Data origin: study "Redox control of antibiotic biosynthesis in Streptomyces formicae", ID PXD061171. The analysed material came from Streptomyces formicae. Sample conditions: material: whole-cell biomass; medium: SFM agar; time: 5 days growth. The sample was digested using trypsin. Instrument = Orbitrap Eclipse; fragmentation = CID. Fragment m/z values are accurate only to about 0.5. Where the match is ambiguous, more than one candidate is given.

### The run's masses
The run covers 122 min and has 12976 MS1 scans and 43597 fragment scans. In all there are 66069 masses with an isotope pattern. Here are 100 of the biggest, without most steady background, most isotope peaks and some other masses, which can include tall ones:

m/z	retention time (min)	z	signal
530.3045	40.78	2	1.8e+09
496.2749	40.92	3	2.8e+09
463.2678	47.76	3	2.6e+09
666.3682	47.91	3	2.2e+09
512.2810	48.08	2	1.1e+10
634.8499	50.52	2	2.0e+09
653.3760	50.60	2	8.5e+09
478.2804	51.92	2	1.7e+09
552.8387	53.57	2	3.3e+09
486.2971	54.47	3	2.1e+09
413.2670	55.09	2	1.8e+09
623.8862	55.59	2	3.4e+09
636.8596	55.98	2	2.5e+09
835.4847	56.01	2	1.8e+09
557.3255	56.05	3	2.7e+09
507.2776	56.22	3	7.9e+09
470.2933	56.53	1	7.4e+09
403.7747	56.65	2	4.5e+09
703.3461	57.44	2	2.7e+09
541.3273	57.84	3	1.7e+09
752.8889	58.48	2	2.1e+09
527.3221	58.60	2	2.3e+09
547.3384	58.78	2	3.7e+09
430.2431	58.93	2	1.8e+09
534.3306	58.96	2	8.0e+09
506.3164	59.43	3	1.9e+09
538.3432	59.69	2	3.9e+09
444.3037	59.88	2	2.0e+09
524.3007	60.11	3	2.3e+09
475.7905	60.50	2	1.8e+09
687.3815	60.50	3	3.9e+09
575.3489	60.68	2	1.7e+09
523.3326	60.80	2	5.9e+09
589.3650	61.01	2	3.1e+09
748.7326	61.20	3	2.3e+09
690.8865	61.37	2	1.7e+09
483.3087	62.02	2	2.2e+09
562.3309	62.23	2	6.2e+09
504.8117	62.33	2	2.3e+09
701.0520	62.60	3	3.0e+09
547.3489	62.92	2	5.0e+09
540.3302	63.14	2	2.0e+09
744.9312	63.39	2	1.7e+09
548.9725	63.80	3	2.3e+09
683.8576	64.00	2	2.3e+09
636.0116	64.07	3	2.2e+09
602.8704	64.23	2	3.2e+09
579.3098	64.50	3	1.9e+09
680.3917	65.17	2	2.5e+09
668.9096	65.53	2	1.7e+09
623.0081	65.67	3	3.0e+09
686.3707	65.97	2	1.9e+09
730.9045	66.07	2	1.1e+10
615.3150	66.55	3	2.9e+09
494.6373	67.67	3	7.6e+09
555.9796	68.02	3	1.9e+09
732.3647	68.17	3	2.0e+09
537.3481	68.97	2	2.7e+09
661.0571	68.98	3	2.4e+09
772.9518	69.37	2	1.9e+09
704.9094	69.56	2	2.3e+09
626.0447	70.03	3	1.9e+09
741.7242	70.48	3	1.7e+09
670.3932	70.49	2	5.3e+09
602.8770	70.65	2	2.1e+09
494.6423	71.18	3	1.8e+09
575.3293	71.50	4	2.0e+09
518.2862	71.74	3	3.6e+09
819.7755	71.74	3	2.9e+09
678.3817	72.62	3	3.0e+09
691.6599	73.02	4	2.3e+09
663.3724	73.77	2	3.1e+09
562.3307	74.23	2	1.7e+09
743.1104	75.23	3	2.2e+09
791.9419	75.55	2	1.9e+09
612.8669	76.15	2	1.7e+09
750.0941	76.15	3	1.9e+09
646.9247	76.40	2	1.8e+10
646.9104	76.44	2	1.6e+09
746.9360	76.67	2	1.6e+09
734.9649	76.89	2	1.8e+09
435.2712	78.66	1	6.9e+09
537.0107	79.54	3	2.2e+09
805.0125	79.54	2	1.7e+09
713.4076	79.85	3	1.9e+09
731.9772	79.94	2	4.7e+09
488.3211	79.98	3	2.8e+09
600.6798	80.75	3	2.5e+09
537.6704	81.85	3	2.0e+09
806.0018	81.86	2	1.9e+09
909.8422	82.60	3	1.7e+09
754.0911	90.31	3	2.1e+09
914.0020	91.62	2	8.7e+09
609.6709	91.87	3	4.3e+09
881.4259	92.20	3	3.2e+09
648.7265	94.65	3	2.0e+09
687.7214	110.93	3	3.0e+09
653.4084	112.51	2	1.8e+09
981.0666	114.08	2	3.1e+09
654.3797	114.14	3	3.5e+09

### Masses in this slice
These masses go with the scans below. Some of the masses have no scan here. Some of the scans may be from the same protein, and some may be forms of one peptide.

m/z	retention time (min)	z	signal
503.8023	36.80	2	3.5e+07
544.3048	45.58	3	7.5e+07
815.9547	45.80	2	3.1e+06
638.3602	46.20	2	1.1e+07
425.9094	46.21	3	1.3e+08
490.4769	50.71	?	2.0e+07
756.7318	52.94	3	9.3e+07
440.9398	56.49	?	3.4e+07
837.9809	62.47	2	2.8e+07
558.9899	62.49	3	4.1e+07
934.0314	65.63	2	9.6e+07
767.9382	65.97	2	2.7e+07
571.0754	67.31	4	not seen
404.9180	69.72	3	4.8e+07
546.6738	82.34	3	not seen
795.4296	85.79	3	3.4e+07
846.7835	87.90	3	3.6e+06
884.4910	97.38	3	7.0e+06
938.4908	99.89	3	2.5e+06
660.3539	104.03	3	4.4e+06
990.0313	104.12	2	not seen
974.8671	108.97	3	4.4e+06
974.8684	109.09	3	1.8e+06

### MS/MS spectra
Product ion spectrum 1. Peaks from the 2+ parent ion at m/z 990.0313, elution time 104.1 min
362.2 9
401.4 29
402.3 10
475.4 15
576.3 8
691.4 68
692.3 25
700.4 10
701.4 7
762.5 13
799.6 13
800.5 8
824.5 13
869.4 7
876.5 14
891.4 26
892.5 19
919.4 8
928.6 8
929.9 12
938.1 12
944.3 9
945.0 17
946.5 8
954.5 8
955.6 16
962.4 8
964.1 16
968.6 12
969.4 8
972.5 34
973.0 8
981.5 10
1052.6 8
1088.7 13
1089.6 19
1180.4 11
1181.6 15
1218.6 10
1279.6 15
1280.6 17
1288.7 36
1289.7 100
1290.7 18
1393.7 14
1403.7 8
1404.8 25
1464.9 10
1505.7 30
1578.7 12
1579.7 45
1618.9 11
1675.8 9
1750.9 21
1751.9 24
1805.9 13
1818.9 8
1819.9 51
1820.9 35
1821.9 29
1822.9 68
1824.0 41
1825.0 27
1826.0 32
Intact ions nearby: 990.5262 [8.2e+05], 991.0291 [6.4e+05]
Fragment ions: {"y3": 401.4, "y6": 700.4, "y7": 799.6, "y8": 928.6, "y9": 1088.7, "y11": 1288.7, "y12": 1403.7, "b1": 362.2, "b2": 475.4, "b3": 576.3, "b4": 691.4, "b5": 762.5, "b6": 891.4, "b8": 1180.4, "b9": 1279.6, "b12": 1578.7, "y3 13C": 402.3, "b4 13C": 692.3, "y7 13C": 800.5, "b6 13C": 892.5}
Proposed peptides:
1. [TMTpro]-GLTDAEC[Carbamidomethyl]EVLADLLR (90%)

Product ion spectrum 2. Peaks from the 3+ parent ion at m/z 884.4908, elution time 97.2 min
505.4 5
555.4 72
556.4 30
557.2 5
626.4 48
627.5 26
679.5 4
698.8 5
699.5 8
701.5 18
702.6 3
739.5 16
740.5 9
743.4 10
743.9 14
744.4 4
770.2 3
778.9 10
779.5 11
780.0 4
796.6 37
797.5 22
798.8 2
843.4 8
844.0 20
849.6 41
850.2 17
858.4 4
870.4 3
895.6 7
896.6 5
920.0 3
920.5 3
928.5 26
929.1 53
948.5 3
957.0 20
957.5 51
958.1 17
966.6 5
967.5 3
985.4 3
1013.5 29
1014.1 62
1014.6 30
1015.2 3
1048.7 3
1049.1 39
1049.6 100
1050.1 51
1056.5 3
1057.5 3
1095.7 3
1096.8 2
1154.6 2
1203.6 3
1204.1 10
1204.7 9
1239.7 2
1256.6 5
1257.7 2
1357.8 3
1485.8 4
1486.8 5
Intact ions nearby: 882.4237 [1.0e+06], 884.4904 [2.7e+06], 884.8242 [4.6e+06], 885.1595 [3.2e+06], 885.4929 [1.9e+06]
Fragment ions: {"y5": 555.4, "y6": 626.4, "y7": 739.5, "y8": 796.6, "y9": 895.6, "y10": 966.6, "y11": 1095.7, "b2": 505.4, "b4": 701.5, "b7": 1014.6, "b9": 1256.6, "b10": 1357.8, "b12": 1485.8, "b12^2": 743.9, "b13^2": 778.9, "b14^2": 843.4, "b16^2": 928.5, "b17^2": 957.5, "b18^2": 1013.5, "b19^2": 1049.1, "b22^2": 1204.1, "y5 13C": 556.4, "y6 13C": 627.5, "b4 13C": 702.6, "y7 13C": 740.5, "y8 13C": 797.5, "y10 13C": 967.5, "y11 13C": 1096.8, "b9 13C": 1257.7}
Proposed peptides:
1. [TMTpro]-AEPVPESELTGAAEAVGLAPLVAR (99%)

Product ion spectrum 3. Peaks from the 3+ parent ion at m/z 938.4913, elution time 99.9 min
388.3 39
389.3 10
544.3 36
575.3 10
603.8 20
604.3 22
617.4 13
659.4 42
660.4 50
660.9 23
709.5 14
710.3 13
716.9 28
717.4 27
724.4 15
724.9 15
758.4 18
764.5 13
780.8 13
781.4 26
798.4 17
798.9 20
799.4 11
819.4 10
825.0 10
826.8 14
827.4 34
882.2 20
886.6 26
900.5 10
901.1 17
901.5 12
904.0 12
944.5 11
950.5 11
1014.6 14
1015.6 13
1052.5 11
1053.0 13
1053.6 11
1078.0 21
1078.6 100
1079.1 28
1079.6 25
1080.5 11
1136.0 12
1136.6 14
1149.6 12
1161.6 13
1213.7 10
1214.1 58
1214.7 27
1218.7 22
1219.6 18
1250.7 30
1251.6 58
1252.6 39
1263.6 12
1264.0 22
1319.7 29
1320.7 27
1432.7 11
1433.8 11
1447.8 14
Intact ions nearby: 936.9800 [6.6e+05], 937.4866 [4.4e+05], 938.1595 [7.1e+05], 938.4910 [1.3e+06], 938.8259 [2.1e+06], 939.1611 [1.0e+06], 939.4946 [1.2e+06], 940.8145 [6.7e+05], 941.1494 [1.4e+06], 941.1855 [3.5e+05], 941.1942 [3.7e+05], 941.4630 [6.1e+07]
Fragment ions: {"y3": 388.3, "y5": 544.3, "y6": 659.4, "y7": 758.4, "y8": 886.6, "y10": 1014.6, "y11": 1161.6, "y12": 1218.7, "b5": 819.4, "b6": 950.5, "b7": 1078.6, "b8": 1149.6, "b10": 1319.7, "b10^2": 660.4, "b11": 1432.7, "b12^2": 798.4, "b13^2": 827.4, "b14^2": 900.5, "b18^2": 1078.0, "b21^2": 1213.7, "y3 13C": 389.3, "y12 13C": 1219.6, "b10 13C": 1320.7, "b11 13C": 1433.8}
Proposed peptides:
1. [TMTpro]-NTVEAMQAGILYGFAGQVDGVVNR (99%)

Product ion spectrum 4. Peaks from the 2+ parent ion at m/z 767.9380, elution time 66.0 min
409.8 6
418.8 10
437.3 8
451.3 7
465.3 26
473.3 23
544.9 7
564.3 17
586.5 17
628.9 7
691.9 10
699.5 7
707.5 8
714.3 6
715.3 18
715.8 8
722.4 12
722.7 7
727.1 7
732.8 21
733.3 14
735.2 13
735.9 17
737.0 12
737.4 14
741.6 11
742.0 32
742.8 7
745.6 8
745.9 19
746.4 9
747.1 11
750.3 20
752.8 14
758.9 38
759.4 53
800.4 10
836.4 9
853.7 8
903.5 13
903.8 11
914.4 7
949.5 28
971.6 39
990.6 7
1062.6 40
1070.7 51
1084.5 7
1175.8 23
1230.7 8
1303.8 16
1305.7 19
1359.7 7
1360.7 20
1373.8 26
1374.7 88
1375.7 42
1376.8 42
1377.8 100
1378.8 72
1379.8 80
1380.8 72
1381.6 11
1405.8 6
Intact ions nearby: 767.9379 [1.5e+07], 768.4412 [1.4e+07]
Fragment ions: {"y4": 473.3, "y5": 586.5, "y6": 699.5, "y7": 800.4, "y9": 971.6, "y10": 1070.7, "b1": 465.3, "b2": 564.3, "b5": 836.4, "b6": 949.5, "b7": 1062.6, "b8": 1175.8, "b9": 1303.8, "b10": 1360.7, "a1": 437.3, "a4": 707.5, "parent-H2O^2": 758.9}
Proposed peptides:
1. [TMTpro]-C[Carbamidomethyl]VGNTLILQGR (99%)

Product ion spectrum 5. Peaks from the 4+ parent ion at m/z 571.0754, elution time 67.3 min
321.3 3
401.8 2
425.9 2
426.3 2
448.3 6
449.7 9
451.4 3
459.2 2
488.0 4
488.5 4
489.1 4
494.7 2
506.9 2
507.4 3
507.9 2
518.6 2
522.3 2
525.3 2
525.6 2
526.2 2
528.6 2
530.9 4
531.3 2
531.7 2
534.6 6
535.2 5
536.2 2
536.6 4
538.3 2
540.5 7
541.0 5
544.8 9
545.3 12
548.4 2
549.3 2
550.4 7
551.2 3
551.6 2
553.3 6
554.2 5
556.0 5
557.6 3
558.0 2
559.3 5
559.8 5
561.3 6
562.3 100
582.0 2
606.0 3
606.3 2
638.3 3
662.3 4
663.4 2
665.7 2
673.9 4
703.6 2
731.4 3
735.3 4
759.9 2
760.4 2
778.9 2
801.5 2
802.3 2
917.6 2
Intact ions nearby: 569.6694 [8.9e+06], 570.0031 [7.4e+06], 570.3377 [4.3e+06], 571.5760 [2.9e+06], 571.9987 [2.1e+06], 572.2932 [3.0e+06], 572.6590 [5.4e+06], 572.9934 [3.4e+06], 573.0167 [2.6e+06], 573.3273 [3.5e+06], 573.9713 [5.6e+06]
Fragment ions: {"y3": 448.3, "y4": 561.3, "y5": 662.3, "b10^3": 449.7, "y5 13C": 663.4}
Proposed peptides:
1. [TMTpro]-SRPPVHALLADGTTIC[Carbamidomethyl]IR (99%)

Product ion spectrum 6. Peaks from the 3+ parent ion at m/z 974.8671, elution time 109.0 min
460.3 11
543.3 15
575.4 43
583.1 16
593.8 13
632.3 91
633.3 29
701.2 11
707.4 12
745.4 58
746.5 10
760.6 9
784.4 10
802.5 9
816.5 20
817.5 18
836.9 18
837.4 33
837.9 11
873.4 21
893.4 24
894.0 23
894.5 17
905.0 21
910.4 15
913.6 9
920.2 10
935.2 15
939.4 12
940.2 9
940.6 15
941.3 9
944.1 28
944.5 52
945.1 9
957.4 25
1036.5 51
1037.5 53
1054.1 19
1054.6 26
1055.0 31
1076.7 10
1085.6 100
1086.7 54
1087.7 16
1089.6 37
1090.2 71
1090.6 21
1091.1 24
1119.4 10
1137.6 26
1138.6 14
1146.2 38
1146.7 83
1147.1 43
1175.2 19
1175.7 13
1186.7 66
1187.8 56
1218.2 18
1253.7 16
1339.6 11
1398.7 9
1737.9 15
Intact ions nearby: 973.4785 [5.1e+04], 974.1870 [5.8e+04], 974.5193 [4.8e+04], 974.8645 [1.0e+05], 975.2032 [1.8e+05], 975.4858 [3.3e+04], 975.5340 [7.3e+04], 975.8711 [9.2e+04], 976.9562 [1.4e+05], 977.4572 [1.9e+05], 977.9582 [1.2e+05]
Fragment ions: {"y4": 460.3, "y6": 632.3, "y7": 745.4, "y8": 816.5, "y10": 1036.5, "y11": 1137.6, "b4": 575.4, "b7": 760.6, "b8": 873.4, "b10": 1085.6, "b11": 1186.7, "b13^2": 707.4, "b15^2": 837.4, "b16^2": 893.4, "b17^2": 944.5, "b19^2": 1054.6, "b20^2": 1089.6, "b25^2": 1339.6, "y17-H2O^2": 910.4, "b17-H2O^2": 935.2, "y22^2 or b21^2": 1146.2, "y6 13C": 633.3, "y7 13C": 746.5, "b10 13C": 1086.7, "y11 13C": 1138.6, "b11 13C": 1187.8}
Proposed peptides:
1. [TMTpro]-AAGAGAGLLVTPELFLTGYAIGDDVAR (90%)

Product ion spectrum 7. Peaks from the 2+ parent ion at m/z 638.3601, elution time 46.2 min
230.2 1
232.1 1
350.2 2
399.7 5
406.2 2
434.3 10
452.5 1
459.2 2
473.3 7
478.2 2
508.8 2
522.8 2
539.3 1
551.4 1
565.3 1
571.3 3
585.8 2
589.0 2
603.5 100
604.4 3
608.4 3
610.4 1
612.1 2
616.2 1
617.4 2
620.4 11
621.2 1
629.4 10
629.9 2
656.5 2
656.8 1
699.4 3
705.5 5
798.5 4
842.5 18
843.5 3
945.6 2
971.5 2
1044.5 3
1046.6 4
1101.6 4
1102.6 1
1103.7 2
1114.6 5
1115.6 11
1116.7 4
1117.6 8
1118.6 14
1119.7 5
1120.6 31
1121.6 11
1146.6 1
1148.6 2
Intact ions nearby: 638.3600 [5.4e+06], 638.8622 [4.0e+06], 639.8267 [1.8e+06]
Fragment ions: {"y2": 232.1, "y4": 478.2, "y7": 705.5, "y8": 842.5, "b1": 434.3, "b2": 571.3, "b4": 699.4, "b4^2": 350.2, "b5": 798.5, "b5^2": 399.7, "b6": 945.6, "b6^2": 473.3, "b7": 1044.5, "b8": 1101.6, "parent-H2O^2": 629.4, "y8 13C": 843.5, "b8 13C": 1102.6}
Proposed peptides:
1. [TMTpro]-EHGAVFVGR (99%)

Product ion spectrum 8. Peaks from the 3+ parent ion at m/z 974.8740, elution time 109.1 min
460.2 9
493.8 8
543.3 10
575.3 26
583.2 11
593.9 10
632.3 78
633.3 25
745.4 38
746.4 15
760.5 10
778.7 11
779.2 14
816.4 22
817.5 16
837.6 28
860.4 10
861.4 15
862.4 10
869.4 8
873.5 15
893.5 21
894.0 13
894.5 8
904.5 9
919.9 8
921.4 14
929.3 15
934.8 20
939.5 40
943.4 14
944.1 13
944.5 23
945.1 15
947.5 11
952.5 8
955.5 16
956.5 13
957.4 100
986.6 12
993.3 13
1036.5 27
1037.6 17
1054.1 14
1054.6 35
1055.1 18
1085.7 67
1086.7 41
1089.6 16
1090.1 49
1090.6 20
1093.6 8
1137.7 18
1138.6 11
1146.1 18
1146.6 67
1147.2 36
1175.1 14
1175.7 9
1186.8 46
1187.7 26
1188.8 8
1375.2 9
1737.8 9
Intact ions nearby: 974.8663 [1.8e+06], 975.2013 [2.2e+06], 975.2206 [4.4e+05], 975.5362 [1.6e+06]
Same precursor as scan 6 and at about the same time. Shared peaks include that scan's b16^2, b17^2, b19^2, b20^2, y4, y7, y8 and y10.
Fragment ions: {"y4": 460.2, "y5": 575.3, "y7": 745.4, "y8": 816.4, "y10": 1036.5, "y16^2": 869.4, "y17^2": 919.9, "b7": 760.5, "b8": 873.5, "b9": 986.6, "b9^2": 493.8, "b10": 1085.7, "b11": 1186.8, "b11^2": 593.9, "b16^2": 893.5, "b17^2": 944.5, "b19^2": 1054.6, "b20^2": 1090.1, "y6 or b5": 632.3, "y22^2 or b21^2": 1146.1, "y7 13C": 746.4, "y10 13C": 1037.6, "b10 13C": 1086.7, "b11 13C": 1187.7}
Proposed peptides:
1. [TMTpro]-AAGAGAGLLVTPELFLTGYAIGDDVAR (90%)

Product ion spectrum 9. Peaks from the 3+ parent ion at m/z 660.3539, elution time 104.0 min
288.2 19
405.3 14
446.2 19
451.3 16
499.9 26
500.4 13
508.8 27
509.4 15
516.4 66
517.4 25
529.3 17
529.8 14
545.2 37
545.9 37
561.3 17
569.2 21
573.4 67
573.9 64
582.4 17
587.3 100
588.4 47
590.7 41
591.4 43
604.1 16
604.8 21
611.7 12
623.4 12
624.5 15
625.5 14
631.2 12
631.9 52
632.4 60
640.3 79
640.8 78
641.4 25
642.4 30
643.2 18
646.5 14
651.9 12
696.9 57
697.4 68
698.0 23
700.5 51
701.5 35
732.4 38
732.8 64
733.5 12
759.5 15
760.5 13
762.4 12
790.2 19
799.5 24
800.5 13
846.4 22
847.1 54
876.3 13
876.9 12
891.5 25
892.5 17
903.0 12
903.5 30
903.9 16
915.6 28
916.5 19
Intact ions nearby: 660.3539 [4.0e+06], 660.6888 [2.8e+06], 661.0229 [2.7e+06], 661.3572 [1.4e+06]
The same neutral mass as scan 1, at another charge and at about the same time. The peaks in common include scan 1's b5, b6, y6 and y7.
Fragment ions: {"y2": 288.2, "y4": 516.4, "y5": 587.3, "y6": 700.5, "y7": 799.5, "y9^2": 545.2, "b5": 762.4, "b6": 891.5, "b8^2": 590.7, "b9^2": 640.3, "b10^2": 696.9, "b11^2": 732.8, "b12^2": 790.2, "b13^2": 846.4, "b14^2": 903.0, "y4 13C": 517.4, "y5 13C": 588.4, "y7 13C": 800.5, "b6 13C": 892.5}
Proposed peptides:
1. [TMTpro]-GLTDAEC[Carbamidomethyl]EVLADLLR (90%)

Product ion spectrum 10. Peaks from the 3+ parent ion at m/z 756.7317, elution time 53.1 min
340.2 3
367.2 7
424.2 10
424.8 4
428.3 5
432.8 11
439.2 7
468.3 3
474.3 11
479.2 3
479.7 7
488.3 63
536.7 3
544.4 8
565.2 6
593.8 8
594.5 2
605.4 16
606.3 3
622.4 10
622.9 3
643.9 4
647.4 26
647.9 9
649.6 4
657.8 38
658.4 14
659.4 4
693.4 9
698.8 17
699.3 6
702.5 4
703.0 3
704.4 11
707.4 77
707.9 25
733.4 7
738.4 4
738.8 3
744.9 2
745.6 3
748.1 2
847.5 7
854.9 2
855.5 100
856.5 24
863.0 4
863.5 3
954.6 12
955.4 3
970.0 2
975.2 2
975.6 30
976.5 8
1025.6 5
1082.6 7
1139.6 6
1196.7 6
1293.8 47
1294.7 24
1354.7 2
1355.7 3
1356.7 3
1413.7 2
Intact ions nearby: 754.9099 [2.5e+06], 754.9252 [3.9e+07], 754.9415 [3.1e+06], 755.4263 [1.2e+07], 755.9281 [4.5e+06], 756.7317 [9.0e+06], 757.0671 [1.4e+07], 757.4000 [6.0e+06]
Fragment ions: {"y5": 544.4, "y8": 855.5, "y8^2": 428.3, "y9": 954.6, "y10": 1025.6, "y11": 1082.6, "y12": 1139.6, "y13": 1196.7, "y14": 1293.8, "y14^2": 647.4, "b1": 468.3, "b2": 605.4, "b3": 733.4, "b4": 847.5, "b4^2": 424.2, "b5": 975.6, "b5^2": 488.3, "b8^2": 593.8, "b9^2": 622.4, "b10^2": 657.8, "b11": 1413.7, "b11^2": 707.4, "b14^2": 863.0, "y15-H2O^2": 702.5, "b2 13C": 606.3, "y8 13C": 856.5, "b5 13C": 976.5, "y14 13C": 1294.7}
Proposed peptides:
1. [TMTpro]-YHQNQPGGGAVPVDNVVGR (99%)

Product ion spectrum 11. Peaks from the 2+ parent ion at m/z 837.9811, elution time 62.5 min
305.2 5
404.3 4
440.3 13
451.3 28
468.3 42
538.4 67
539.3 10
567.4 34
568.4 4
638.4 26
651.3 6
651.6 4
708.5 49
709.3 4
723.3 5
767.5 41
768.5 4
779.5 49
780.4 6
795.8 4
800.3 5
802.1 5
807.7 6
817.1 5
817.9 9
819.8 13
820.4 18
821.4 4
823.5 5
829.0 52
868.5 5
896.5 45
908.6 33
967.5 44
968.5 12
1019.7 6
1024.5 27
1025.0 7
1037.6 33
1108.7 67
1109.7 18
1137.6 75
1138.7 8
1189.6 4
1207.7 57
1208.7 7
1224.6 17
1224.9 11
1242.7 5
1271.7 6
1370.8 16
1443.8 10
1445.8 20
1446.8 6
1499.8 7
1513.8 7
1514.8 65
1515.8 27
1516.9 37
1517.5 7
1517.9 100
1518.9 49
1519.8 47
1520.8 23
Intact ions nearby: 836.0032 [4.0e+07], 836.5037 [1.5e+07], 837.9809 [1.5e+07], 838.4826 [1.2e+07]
Fragment ions: {"y1": 451.3, "y2": 538.4, "y3": 651.6, "y4": 708.5, "y5": 779.5, "y6": 908.6, "y7": 1037.6, "y8": 1108.7, "y9": 1207.7, "b1": 468.3, "b2": 567.4, "b3": 638.4, "b4": 767.5, "b5": 896.5, "b6": 967.5, "b7": 1024.5, "b8": 1137.6, "b9": 1224.6, "y7-H2O": 1019.7, "a1": 440.3, "a5": 868.5, "parent-H2O^2": 829.0, "y2 13C": 539.3, "b2 13C": 568.4, "b4 13C": 768.5, "y5 13C": 780.4, "b6 13C": 968.5, "y8 13C": 1109.7, "b8 13C": 1138.7, "y9 13C": 1208.7}
Proposed peptides:
1. [TMTpro]-YVAEEAGISK[TMTpro] (99%)

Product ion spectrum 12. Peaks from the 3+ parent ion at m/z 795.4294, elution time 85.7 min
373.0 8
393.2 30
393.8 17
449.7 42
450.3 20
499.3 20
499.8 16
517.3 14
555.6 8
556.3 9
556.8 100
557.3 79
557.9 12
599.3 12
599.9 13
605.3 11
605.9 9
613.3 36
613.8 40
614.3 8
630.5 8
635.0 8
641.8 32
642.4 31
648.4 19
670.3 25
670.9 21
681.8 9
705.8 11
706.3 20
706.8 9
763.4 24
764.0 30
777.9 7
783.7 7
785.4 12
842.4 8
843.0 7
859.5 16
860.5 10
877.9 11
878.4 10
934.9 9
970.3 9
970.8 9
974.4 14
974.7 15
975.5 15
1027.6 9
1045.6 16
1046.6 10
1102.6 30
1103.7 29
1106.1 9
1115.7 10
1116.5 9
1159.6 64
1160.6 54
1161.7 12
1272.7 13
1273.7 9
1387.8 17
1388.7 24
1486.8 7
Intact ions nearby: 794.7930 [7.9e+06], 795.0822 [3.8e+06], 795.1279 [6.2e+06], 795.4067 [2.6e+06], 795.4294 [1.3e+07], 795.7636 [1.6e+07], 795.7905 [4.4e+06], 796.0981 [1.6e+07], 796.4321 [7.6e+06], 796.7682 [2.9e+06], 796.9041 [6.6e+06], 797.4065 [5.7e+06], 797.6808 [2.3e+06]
Fragment ions: {"y5": 517.3, "y6": 630.5, "y9": 859.5, "y11": 1045.6, "y12": 1102.6, "y13": 1159.6, "y14": 1272.7, "y15": 1387.8, "y16": 1486.8, "b3": 648.4, "b4": 785.4, "b4^2": 393.2, "b5^2": 449.7, "b7^2": 556.8, "b8^2": 613.3, "b9^2": 641.8, "b10^2": 670.3, "b11^2": 706.3, "b12^2": 763.4, "b15^2": 877.9, "b16^2": 934.9, "b17^2": 970.3, "y11-H2O": 1027.6, "b6^2 or y5-H2O": 499.3, "y9 13C": 860.5, "y11 13C": 1046.6, "y13 13C": 1160.6, "y14 13C": 1273.7}
Proposed peptides:
1. [TMTpro]-DVEHLVDIGGADGTAIASLAR (99%)

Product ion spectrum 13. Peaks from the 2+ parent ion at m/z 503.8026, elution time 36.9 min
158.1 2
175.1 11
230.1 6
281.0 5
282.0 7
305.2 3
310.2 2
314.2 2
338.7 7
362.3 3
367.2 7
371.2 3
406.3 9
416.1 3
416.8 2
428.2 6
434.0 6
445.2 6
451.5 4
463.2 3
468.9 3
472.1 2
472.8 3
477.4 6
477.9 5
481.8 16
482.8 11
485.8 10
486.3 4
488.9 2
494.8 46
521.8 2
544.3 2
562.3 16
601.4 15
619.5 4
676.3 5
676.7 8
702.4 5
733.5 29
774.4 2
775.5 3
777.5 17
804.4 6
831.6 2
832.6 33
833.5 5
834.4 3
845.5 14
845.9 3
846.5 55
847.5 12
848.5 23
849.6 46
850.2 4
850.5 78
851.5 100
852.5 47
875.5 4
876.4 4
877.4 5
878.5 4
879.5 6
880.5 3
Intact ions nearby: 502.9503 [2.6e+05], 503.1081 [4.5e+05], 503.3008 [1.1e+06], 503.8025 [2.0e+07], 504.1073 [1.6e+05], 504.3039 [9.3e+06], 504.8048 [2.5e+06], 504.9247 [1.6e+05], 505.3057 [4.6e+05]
Fragment ions: {"y1": 175.1, "y7": 601.4, "b1": 406.3, "b3": 562.3, "b4": 619.5, "b6": 733.5, "b7": 832.6, "parent-H2O^2": 494.8, "b7 13C": 833.5}
Proposed peptides:
1. [TMTpro]-TGVGGGVR (99%)

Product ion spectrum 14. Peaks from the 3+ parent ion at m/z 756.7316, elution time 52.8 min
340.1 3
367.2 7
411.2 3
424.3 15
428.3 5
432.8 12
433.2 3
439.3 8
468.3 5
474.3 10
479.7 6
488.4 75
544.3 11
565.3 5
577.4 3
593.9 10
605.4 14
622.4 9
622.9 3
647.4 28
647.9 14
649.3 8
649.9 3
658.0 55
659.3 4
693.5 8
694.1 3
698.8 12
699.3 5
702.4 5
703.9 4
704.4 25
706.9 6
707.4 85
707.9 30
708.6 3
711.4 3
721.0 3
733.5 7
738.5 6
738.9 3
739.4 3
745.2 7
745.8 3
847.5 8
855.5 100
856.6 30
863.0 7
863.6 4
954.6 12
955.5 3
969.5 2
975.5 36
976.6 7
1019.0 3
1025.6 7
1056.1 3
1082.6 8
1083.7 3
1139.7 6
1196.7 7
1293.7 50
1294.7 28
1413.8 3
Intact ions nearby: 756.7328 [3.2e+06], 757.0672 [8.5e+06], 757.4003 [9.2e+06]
Same precursor as scan 10 and at about the same time. Recurring here: that scan's y8^2, y9, y10, y11, y12, y13, y14 and y14^2.
Fragment ions: {"y5": 544.3, "y6": 659.3, "y8": 855.5, "y8^2": 428.3, "y9": 954.6, "y10": 1025.6, "y11": 1082.6, "y12": 1139.7, "y13": 1196.7, "y14": 1293.7, "y14^2": 647.4, "y15^2": 711.4, "b1": 468.3, "b2": 605.4, "b3": 733.5, "b3^2": 367.2, "b4": 847.5, "b4^2": 424.3, "b5": 975.5, "b5^2": 488.4, "b7^2": 565.3, "b8^2": 593.9, "b9^2": 622.4, "b10^2": 658.0, "b11": 1413.8, "b11^2": 707.4, "b14^2": 863.0, "b16^2": 969.5, "b17^2": 1019.0, "y15-H2O^2": 702.4, "a2": 577.4, "b10-H2O^2 or b10-NH3^2": 649.3, "b11-NH3^2 or b11-H2O^2": 698.8, "y8 13C": 856.6, "y9 13C": 955.5, "b5 13C": 976.6, "y11 13C": 1083.7, "y14 13C": 1294.7}
Proposed peptides:
1. [TMTpro]-YHQNQPGGGAVPVDNVVGR (99%)

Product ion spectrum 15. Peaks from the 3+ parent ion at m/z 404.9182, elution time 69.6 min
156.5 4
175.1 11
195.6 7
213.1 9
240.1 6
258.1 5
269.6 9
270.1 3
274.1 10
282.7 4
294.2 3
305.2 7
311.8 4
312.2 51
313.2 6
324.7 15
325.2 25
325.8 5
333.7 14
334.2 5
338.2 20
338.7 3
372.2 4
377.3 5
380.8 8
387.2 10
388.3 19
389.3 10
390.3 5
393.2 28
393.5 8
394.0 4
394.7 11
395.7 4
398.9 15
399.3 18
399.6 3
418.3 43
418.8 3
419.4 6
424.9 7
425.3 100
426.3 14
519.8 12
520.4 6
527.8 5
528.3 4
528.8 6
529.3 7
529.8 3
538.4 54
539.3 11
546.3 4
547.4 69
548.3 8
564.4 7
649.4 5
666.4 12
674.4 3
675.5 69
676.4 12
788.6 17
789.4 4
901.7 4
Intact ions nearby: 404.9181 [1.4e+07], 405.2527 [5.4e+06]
Fragment ions: {"y1": 175.1, "y2": 312.2, "y3": 425.3, "y3^2": 213.1, "y4": 538.4, "y4^2": 269.6, "y5": 666.4, "y5^2": 333.7, "b1": 418.3, "b2": 547.4, "b3": 675.5, "b3^2": 338.2, "b4": 788.6, "b4^2": 394.7, "b5": 901.7, "b6^2": 519.8, "y2-H2O": 294.2, "y5-NH3": 649.4, "parent-H2O^3": 399.3, "y3 13C": 426.3, "y4 13C": 539.3, "b2 13C": 548.3, "b3 13C": 676.4, "b4 13C": 789.4}
Proposed peptides:
1. [TMTpro]-LEQLLHR (99%)

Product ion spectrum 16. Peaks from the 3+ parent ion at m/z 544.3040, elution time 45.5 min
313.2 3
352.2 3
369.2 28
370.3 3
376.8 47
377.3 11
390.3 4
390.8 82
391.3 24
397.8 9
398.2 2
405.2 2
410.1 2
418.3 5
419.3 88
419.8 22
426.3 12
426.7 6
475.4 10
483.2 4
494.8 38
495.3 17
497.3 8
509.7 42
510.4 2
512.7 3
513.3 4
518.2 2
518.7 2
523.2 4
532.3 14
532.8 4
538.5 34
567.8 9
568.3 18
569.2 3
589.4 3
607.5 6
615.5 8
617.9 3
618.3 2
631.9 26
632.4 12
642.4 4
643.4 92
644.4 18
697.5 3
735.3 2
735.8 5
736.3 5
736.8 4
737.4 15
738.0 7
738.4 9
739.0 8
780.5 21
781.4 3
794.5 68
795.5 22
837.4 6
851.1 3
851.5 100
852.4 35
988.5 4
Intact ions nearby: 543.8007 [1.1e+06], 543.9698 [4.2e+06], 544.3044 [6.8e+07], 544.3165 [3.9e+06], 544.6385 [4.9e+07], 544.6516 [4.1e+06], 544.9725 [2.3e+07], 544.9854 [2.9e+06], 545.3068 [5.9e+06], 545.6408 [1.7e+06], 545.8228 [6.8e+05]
Fragment ions: {"y3": 369.2, "y4": 497.3, "y5": 568.3, "y6": 697.5, "y7": 794.5, "y7^2": 397.8, "y8": 851.5, "y8^2": 426.3, "y9": 988.5, "y9^2": 494.8, "y12^2": 607.5, "b1": 418.3, "b2": 475.4, "b4": 643.4, "b5": 780.5, "b5^2": 390.8, "b6": 837.4, "b6^2": 419.3, "b8^2": 532.3, "b9^2": 567.8, "b10^2": 631.9, "y3-NH3": 352.2, "parent-H2O^3": 538.5, "y3 13C": 370.3, "y5 13C": 569.2, "b4 13C": 644.4, "b5 13C": 781.4, "y7 13C": 795.5, "y8 13C": 852.4}
Proposed peptides:
1. [TMTpro]-LGPAHGPEAQPPR (99%)

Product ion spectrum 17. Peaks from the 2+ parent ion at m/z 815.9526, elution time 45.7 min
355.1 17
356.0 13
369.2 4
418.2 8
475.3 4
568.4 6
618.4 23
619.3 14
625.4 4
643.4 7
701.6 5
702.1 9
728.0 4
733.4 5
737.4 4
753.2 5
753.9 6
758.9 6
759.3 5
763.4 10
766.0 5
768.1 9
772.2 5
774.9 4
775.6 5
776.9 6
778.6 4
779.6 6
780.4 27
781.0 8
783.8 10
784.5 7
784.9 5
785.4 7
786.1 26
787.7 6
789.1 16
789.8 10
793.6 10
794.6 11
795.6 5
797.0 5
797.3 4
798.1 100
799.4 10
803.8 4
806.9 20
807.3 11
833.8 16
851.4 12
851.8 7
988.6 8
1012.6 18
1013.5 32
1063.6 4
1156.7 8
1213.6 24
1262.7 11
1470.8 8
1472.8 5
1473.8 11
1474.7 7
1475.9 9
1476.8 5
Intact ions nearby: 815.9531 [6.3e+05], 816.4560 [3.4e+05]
Same neutral mass as scan 16, at another charge and at about the same time. The peaks in common include that scan's b2, b4, b5, y3, y5, y7, y8 and y9.
Fragment ions: {"y3": 369.2, "y5": 568.4, "y7": 794.6, "y8": 851.4, "y9": 988.6, "y11": 1156.7, "y12": 1213.6, "b1": 418.2, "b2": 475.3, "b4": 643.4, "b5": 780.4, "b8": 1063.6, "b10": 1262.7, "b4-H2O": 625.4, "parent-H2O^2": 806.9, "y7 13C": 795.6}
Proposed peptides:
1. [TMTpro]-LGPAHGPEAQPPR (99%)

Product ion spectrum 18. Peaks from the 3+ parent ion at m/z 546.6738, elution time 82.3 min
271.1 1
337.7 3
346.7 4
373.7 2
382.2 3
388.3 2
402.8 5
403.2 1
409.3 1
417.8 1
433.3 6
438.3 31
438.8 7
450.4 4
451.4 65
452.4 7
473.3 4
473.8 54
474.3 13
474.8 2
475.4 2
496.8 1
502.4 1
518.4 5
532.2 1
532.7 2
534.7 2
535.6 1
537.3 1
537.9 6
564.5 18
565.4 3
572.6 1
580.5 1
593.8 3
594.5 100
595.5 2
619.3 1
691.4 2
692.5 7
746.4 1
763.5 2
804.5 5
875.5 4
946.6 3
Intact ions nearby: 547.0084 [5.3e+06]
Fragment ions: {"y1": 451.4, "y2": 564.5, "y3": 692.5, "y4": 763.5, "b4": 691.4, "b5": 804.5, "b5^2": 402.8, "b6": 875.5, "b6^2": 438.3, "b7": 946.6, "b7^2": 473.8, "b8^2": 537.9, "b9^2": 594.5, "y1-H2O": 433.3, "b2-H2O": 473.3, "y1 13C": 452.4}
Proposed peptides:
1. [TMTpro]-SVAEIAAQLK[TMTpro] (99%)

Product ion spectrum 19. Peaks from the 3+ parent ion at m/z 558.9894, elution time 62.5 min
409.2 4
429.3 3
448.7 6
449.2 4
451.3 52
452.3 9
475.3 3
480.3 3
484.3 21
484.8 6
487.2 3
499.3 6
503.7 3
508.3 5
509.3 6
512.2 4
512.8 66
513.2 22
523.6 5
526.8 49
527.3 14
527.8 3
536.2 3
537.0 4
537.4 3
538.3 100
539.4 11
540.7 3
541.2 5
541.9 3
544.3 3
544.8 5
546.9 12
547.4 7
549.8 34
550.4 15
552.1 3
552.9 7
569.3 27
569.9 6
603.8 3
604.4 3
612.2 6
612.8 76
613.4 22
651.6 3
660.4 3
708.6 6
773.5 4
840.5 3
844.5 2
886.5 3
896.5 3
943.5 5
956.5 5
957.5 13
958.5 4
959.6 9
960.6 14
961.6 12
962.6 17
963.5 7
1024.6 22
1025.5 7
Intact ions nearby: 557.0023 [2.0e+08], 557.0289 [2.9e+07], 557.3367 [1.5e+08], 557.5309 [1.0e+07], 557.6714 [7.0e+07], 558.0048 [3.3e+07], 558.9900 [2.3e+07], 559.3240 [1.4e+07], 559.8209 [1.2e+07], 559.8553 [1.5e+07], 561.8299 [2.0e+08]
Same neutral mass as scan 11, at another charge and at about the same time. Shared peaks include that scan's b5, b7, y1, y2 and y4.
Fragment ions: {"y1": 451.3, "y2": 538.3, "y4": 708.6, "b5": 896.5, "b6^2": 484.3, "b7": 1024.6, "b7^2": 512.8, "b8^2": 569.3, "b9^2": 612.8, "y1 13C": 452.3, "b7 13C": 1025.5}
Proposed peptides:
1. [TMTpro]-YVAEEAGISK[TMTpro] (99%)

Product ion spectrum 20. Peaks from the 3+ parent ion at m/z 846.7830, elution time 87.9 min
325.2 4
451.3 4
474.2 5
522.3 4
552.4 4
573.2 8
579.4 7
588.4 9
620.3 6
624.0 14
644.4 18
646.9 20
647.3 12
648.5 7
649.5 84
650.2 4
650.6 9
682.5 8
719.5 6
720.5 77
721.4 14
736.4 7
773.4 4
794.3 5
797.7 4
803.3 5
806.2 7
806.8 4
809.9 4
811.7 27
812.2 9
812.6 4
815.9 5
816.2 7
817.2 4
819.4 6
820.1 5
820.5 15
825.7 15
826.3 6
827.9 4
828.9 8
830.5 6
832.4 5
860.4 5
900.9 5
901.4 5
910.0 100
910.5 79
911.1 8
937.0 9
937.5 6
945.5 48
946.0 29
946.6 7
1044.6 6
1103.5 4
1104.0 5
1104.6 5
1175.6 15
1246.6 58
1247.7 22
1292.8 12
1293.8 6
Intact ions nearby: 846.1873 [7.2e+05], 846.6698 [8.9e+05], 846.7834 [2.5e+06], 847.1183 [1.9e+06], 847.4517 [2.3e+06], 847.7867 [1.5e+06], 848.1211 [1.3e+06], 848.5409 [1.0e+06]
Fragment ions: {"y1": 451.3, "y2": 552.4, "y3": 649.5, "y3^2": 325.2, "y4": 720.5, "y9": 1292.8, "y9^2": 646.9, "y10^2": 682.5, "b2": 620.3, "b7": 1175.6, "b7^2": 588.4, "b8": 1246.6, "b8^2": 624.0, "b12^2": 860.4, "b13^2": 910.0, "b14^2": 945.5, "y12-H2O^2": 773.4, "y4 13C": 721.4, "b8 13C": 1247.7, "y9 13C": 1293.8}
Proposed peptides:
1. [TMTpro]-WEPEESLAPDFNVAPTK[TMTpro] (99%)

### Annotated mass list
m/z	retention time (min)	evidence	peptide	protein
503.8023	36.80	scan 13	[TMTpro]-TGVGGGVR	Amidase (A0A291Q8V3)
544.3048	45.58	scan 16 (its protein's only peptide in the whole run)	[TMTpro]-LGPAHGPEAQPPR	Trehalase (A0A291Q5C8) (rests on one peptide)
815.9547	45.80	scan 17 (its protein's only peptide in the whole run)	[TMTpro]-LGPAHGPEAQPPR	Trehalase (A0A291Q5C8) (rests on one peptide)
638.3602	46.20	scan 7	[TMTpro]-EHGAVFVGR	Amidase (A0A291Q8V3)
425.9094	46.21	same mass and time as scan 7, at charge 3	[TMTpro]-EHGAVFVGR	Amidase (A0A291Q8V3)
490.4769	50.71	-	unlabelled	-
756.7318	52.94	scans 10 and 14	[TMTpro]-YHQNQPGGGAVPVDNVVGR	Signal peptidase I (A0A291QG76)
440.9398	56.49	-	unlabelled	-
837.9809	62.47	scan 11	[TMTpro]-YVAEEAGISK[TMTpro]	HTH-type transcriptional regulator ywaE (A0A291Q7B4)
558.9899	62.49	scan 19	[TMTpro]-YVAEEAGISK[TMTpro]	HTH-type transcriptional regulator ywaE (A0A291Q7B4)
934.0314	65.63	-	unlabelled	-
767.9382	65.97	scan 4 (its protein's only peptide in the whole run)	[TMTpro]-C[Carbamidomethyl]VGNTLILQGR	Membrane spanning protein (A0A291QBD0) (rests on one peptide)
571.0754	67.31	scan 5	[TMTpro]-SRPPVHALLADGTTIC[Carbamidomethyl]IR	Protein acetyltransferase (A0A291QLA6)
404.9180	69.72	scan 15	[TMTpro]-LEQLLHR	Protein acetyltransferase (A0A291QLA6)
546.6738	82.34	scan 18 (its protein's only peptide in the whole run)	[TMTpro]-SVAEIAAQLK[TMTpro]	Multi-component regulatory system-3 (A0A291QK35) (rests on one peptide)
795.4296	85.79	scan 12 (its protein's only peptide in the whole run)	[TMTpro]-DVEHLVDIGGADGTAIASLAR	O-methyltransferase (A0A291QLA8) (rests on one peptide)
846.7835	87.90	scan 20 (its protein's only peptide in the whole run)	[TMTpro]-WEPEESLAPDFNVAPTK[TMTpro]	Abasic site processing protein (A0A291QFM3) (rests on one peptide)
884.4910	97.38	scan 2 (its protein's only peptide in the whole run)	[TMTpro]-AEPVPESELTGAAEAVGLAPLVAR	ABC transporter ATP-binding protein (A0A291Q7J4) (rests on one peptide)
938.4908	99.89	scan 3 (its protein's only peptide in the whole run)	[TMTpro]-NTVEAMQAGILYGFAGQVDGVVNR	coaX (rests on one peptide)
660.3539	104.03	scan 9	[TMTpro]-GLTDAEC[Carbamidomethyl]EVLADLLR	HTH-type transcriptional regulator ywaE (A0A291Q7B4)
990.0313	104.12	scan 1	[TMTpro]-GLTDAEC[Carbamidomethyl]EVLADLLR	HTH-type transcriptional regulator ywaE (A0A291Q7B4)
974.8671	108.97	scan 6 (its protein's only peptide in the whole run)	[TMTpro]-AAGAGAGLLVTPELFLTGYAIGDDVAR	5-aminopentanamidase (A0A291Q425) (rests on one peptide)
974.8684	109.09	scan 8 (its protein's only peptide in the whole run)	[TMTpro]-AAGAGAGLLVTPELFLTGYAIGDDVAR	5-aminopentanamidase (A0A291Q425) (rests on one peptide)

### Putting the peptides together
- Scans 1, 9, 11 and 19: 2 peptides of HTH-type transcriptional regulator ywaE (KY5_2593c, A0A291Q7B4). These scans cover residues 76-85 and 142-156 of its 192 residues.
- Scans 5 and 15: 2 peptides of Protein acetyltransferase (KY5_7217, A0A291QLA6). These scans cover residues 7-24 and 842-848 of its 897 residues.
- Scans 7 and 13: 2 peptides of Amidase (KY5_2970, A0A291Q8V3). These scans cover residues 115-123 and 251-258 of its 467 residues.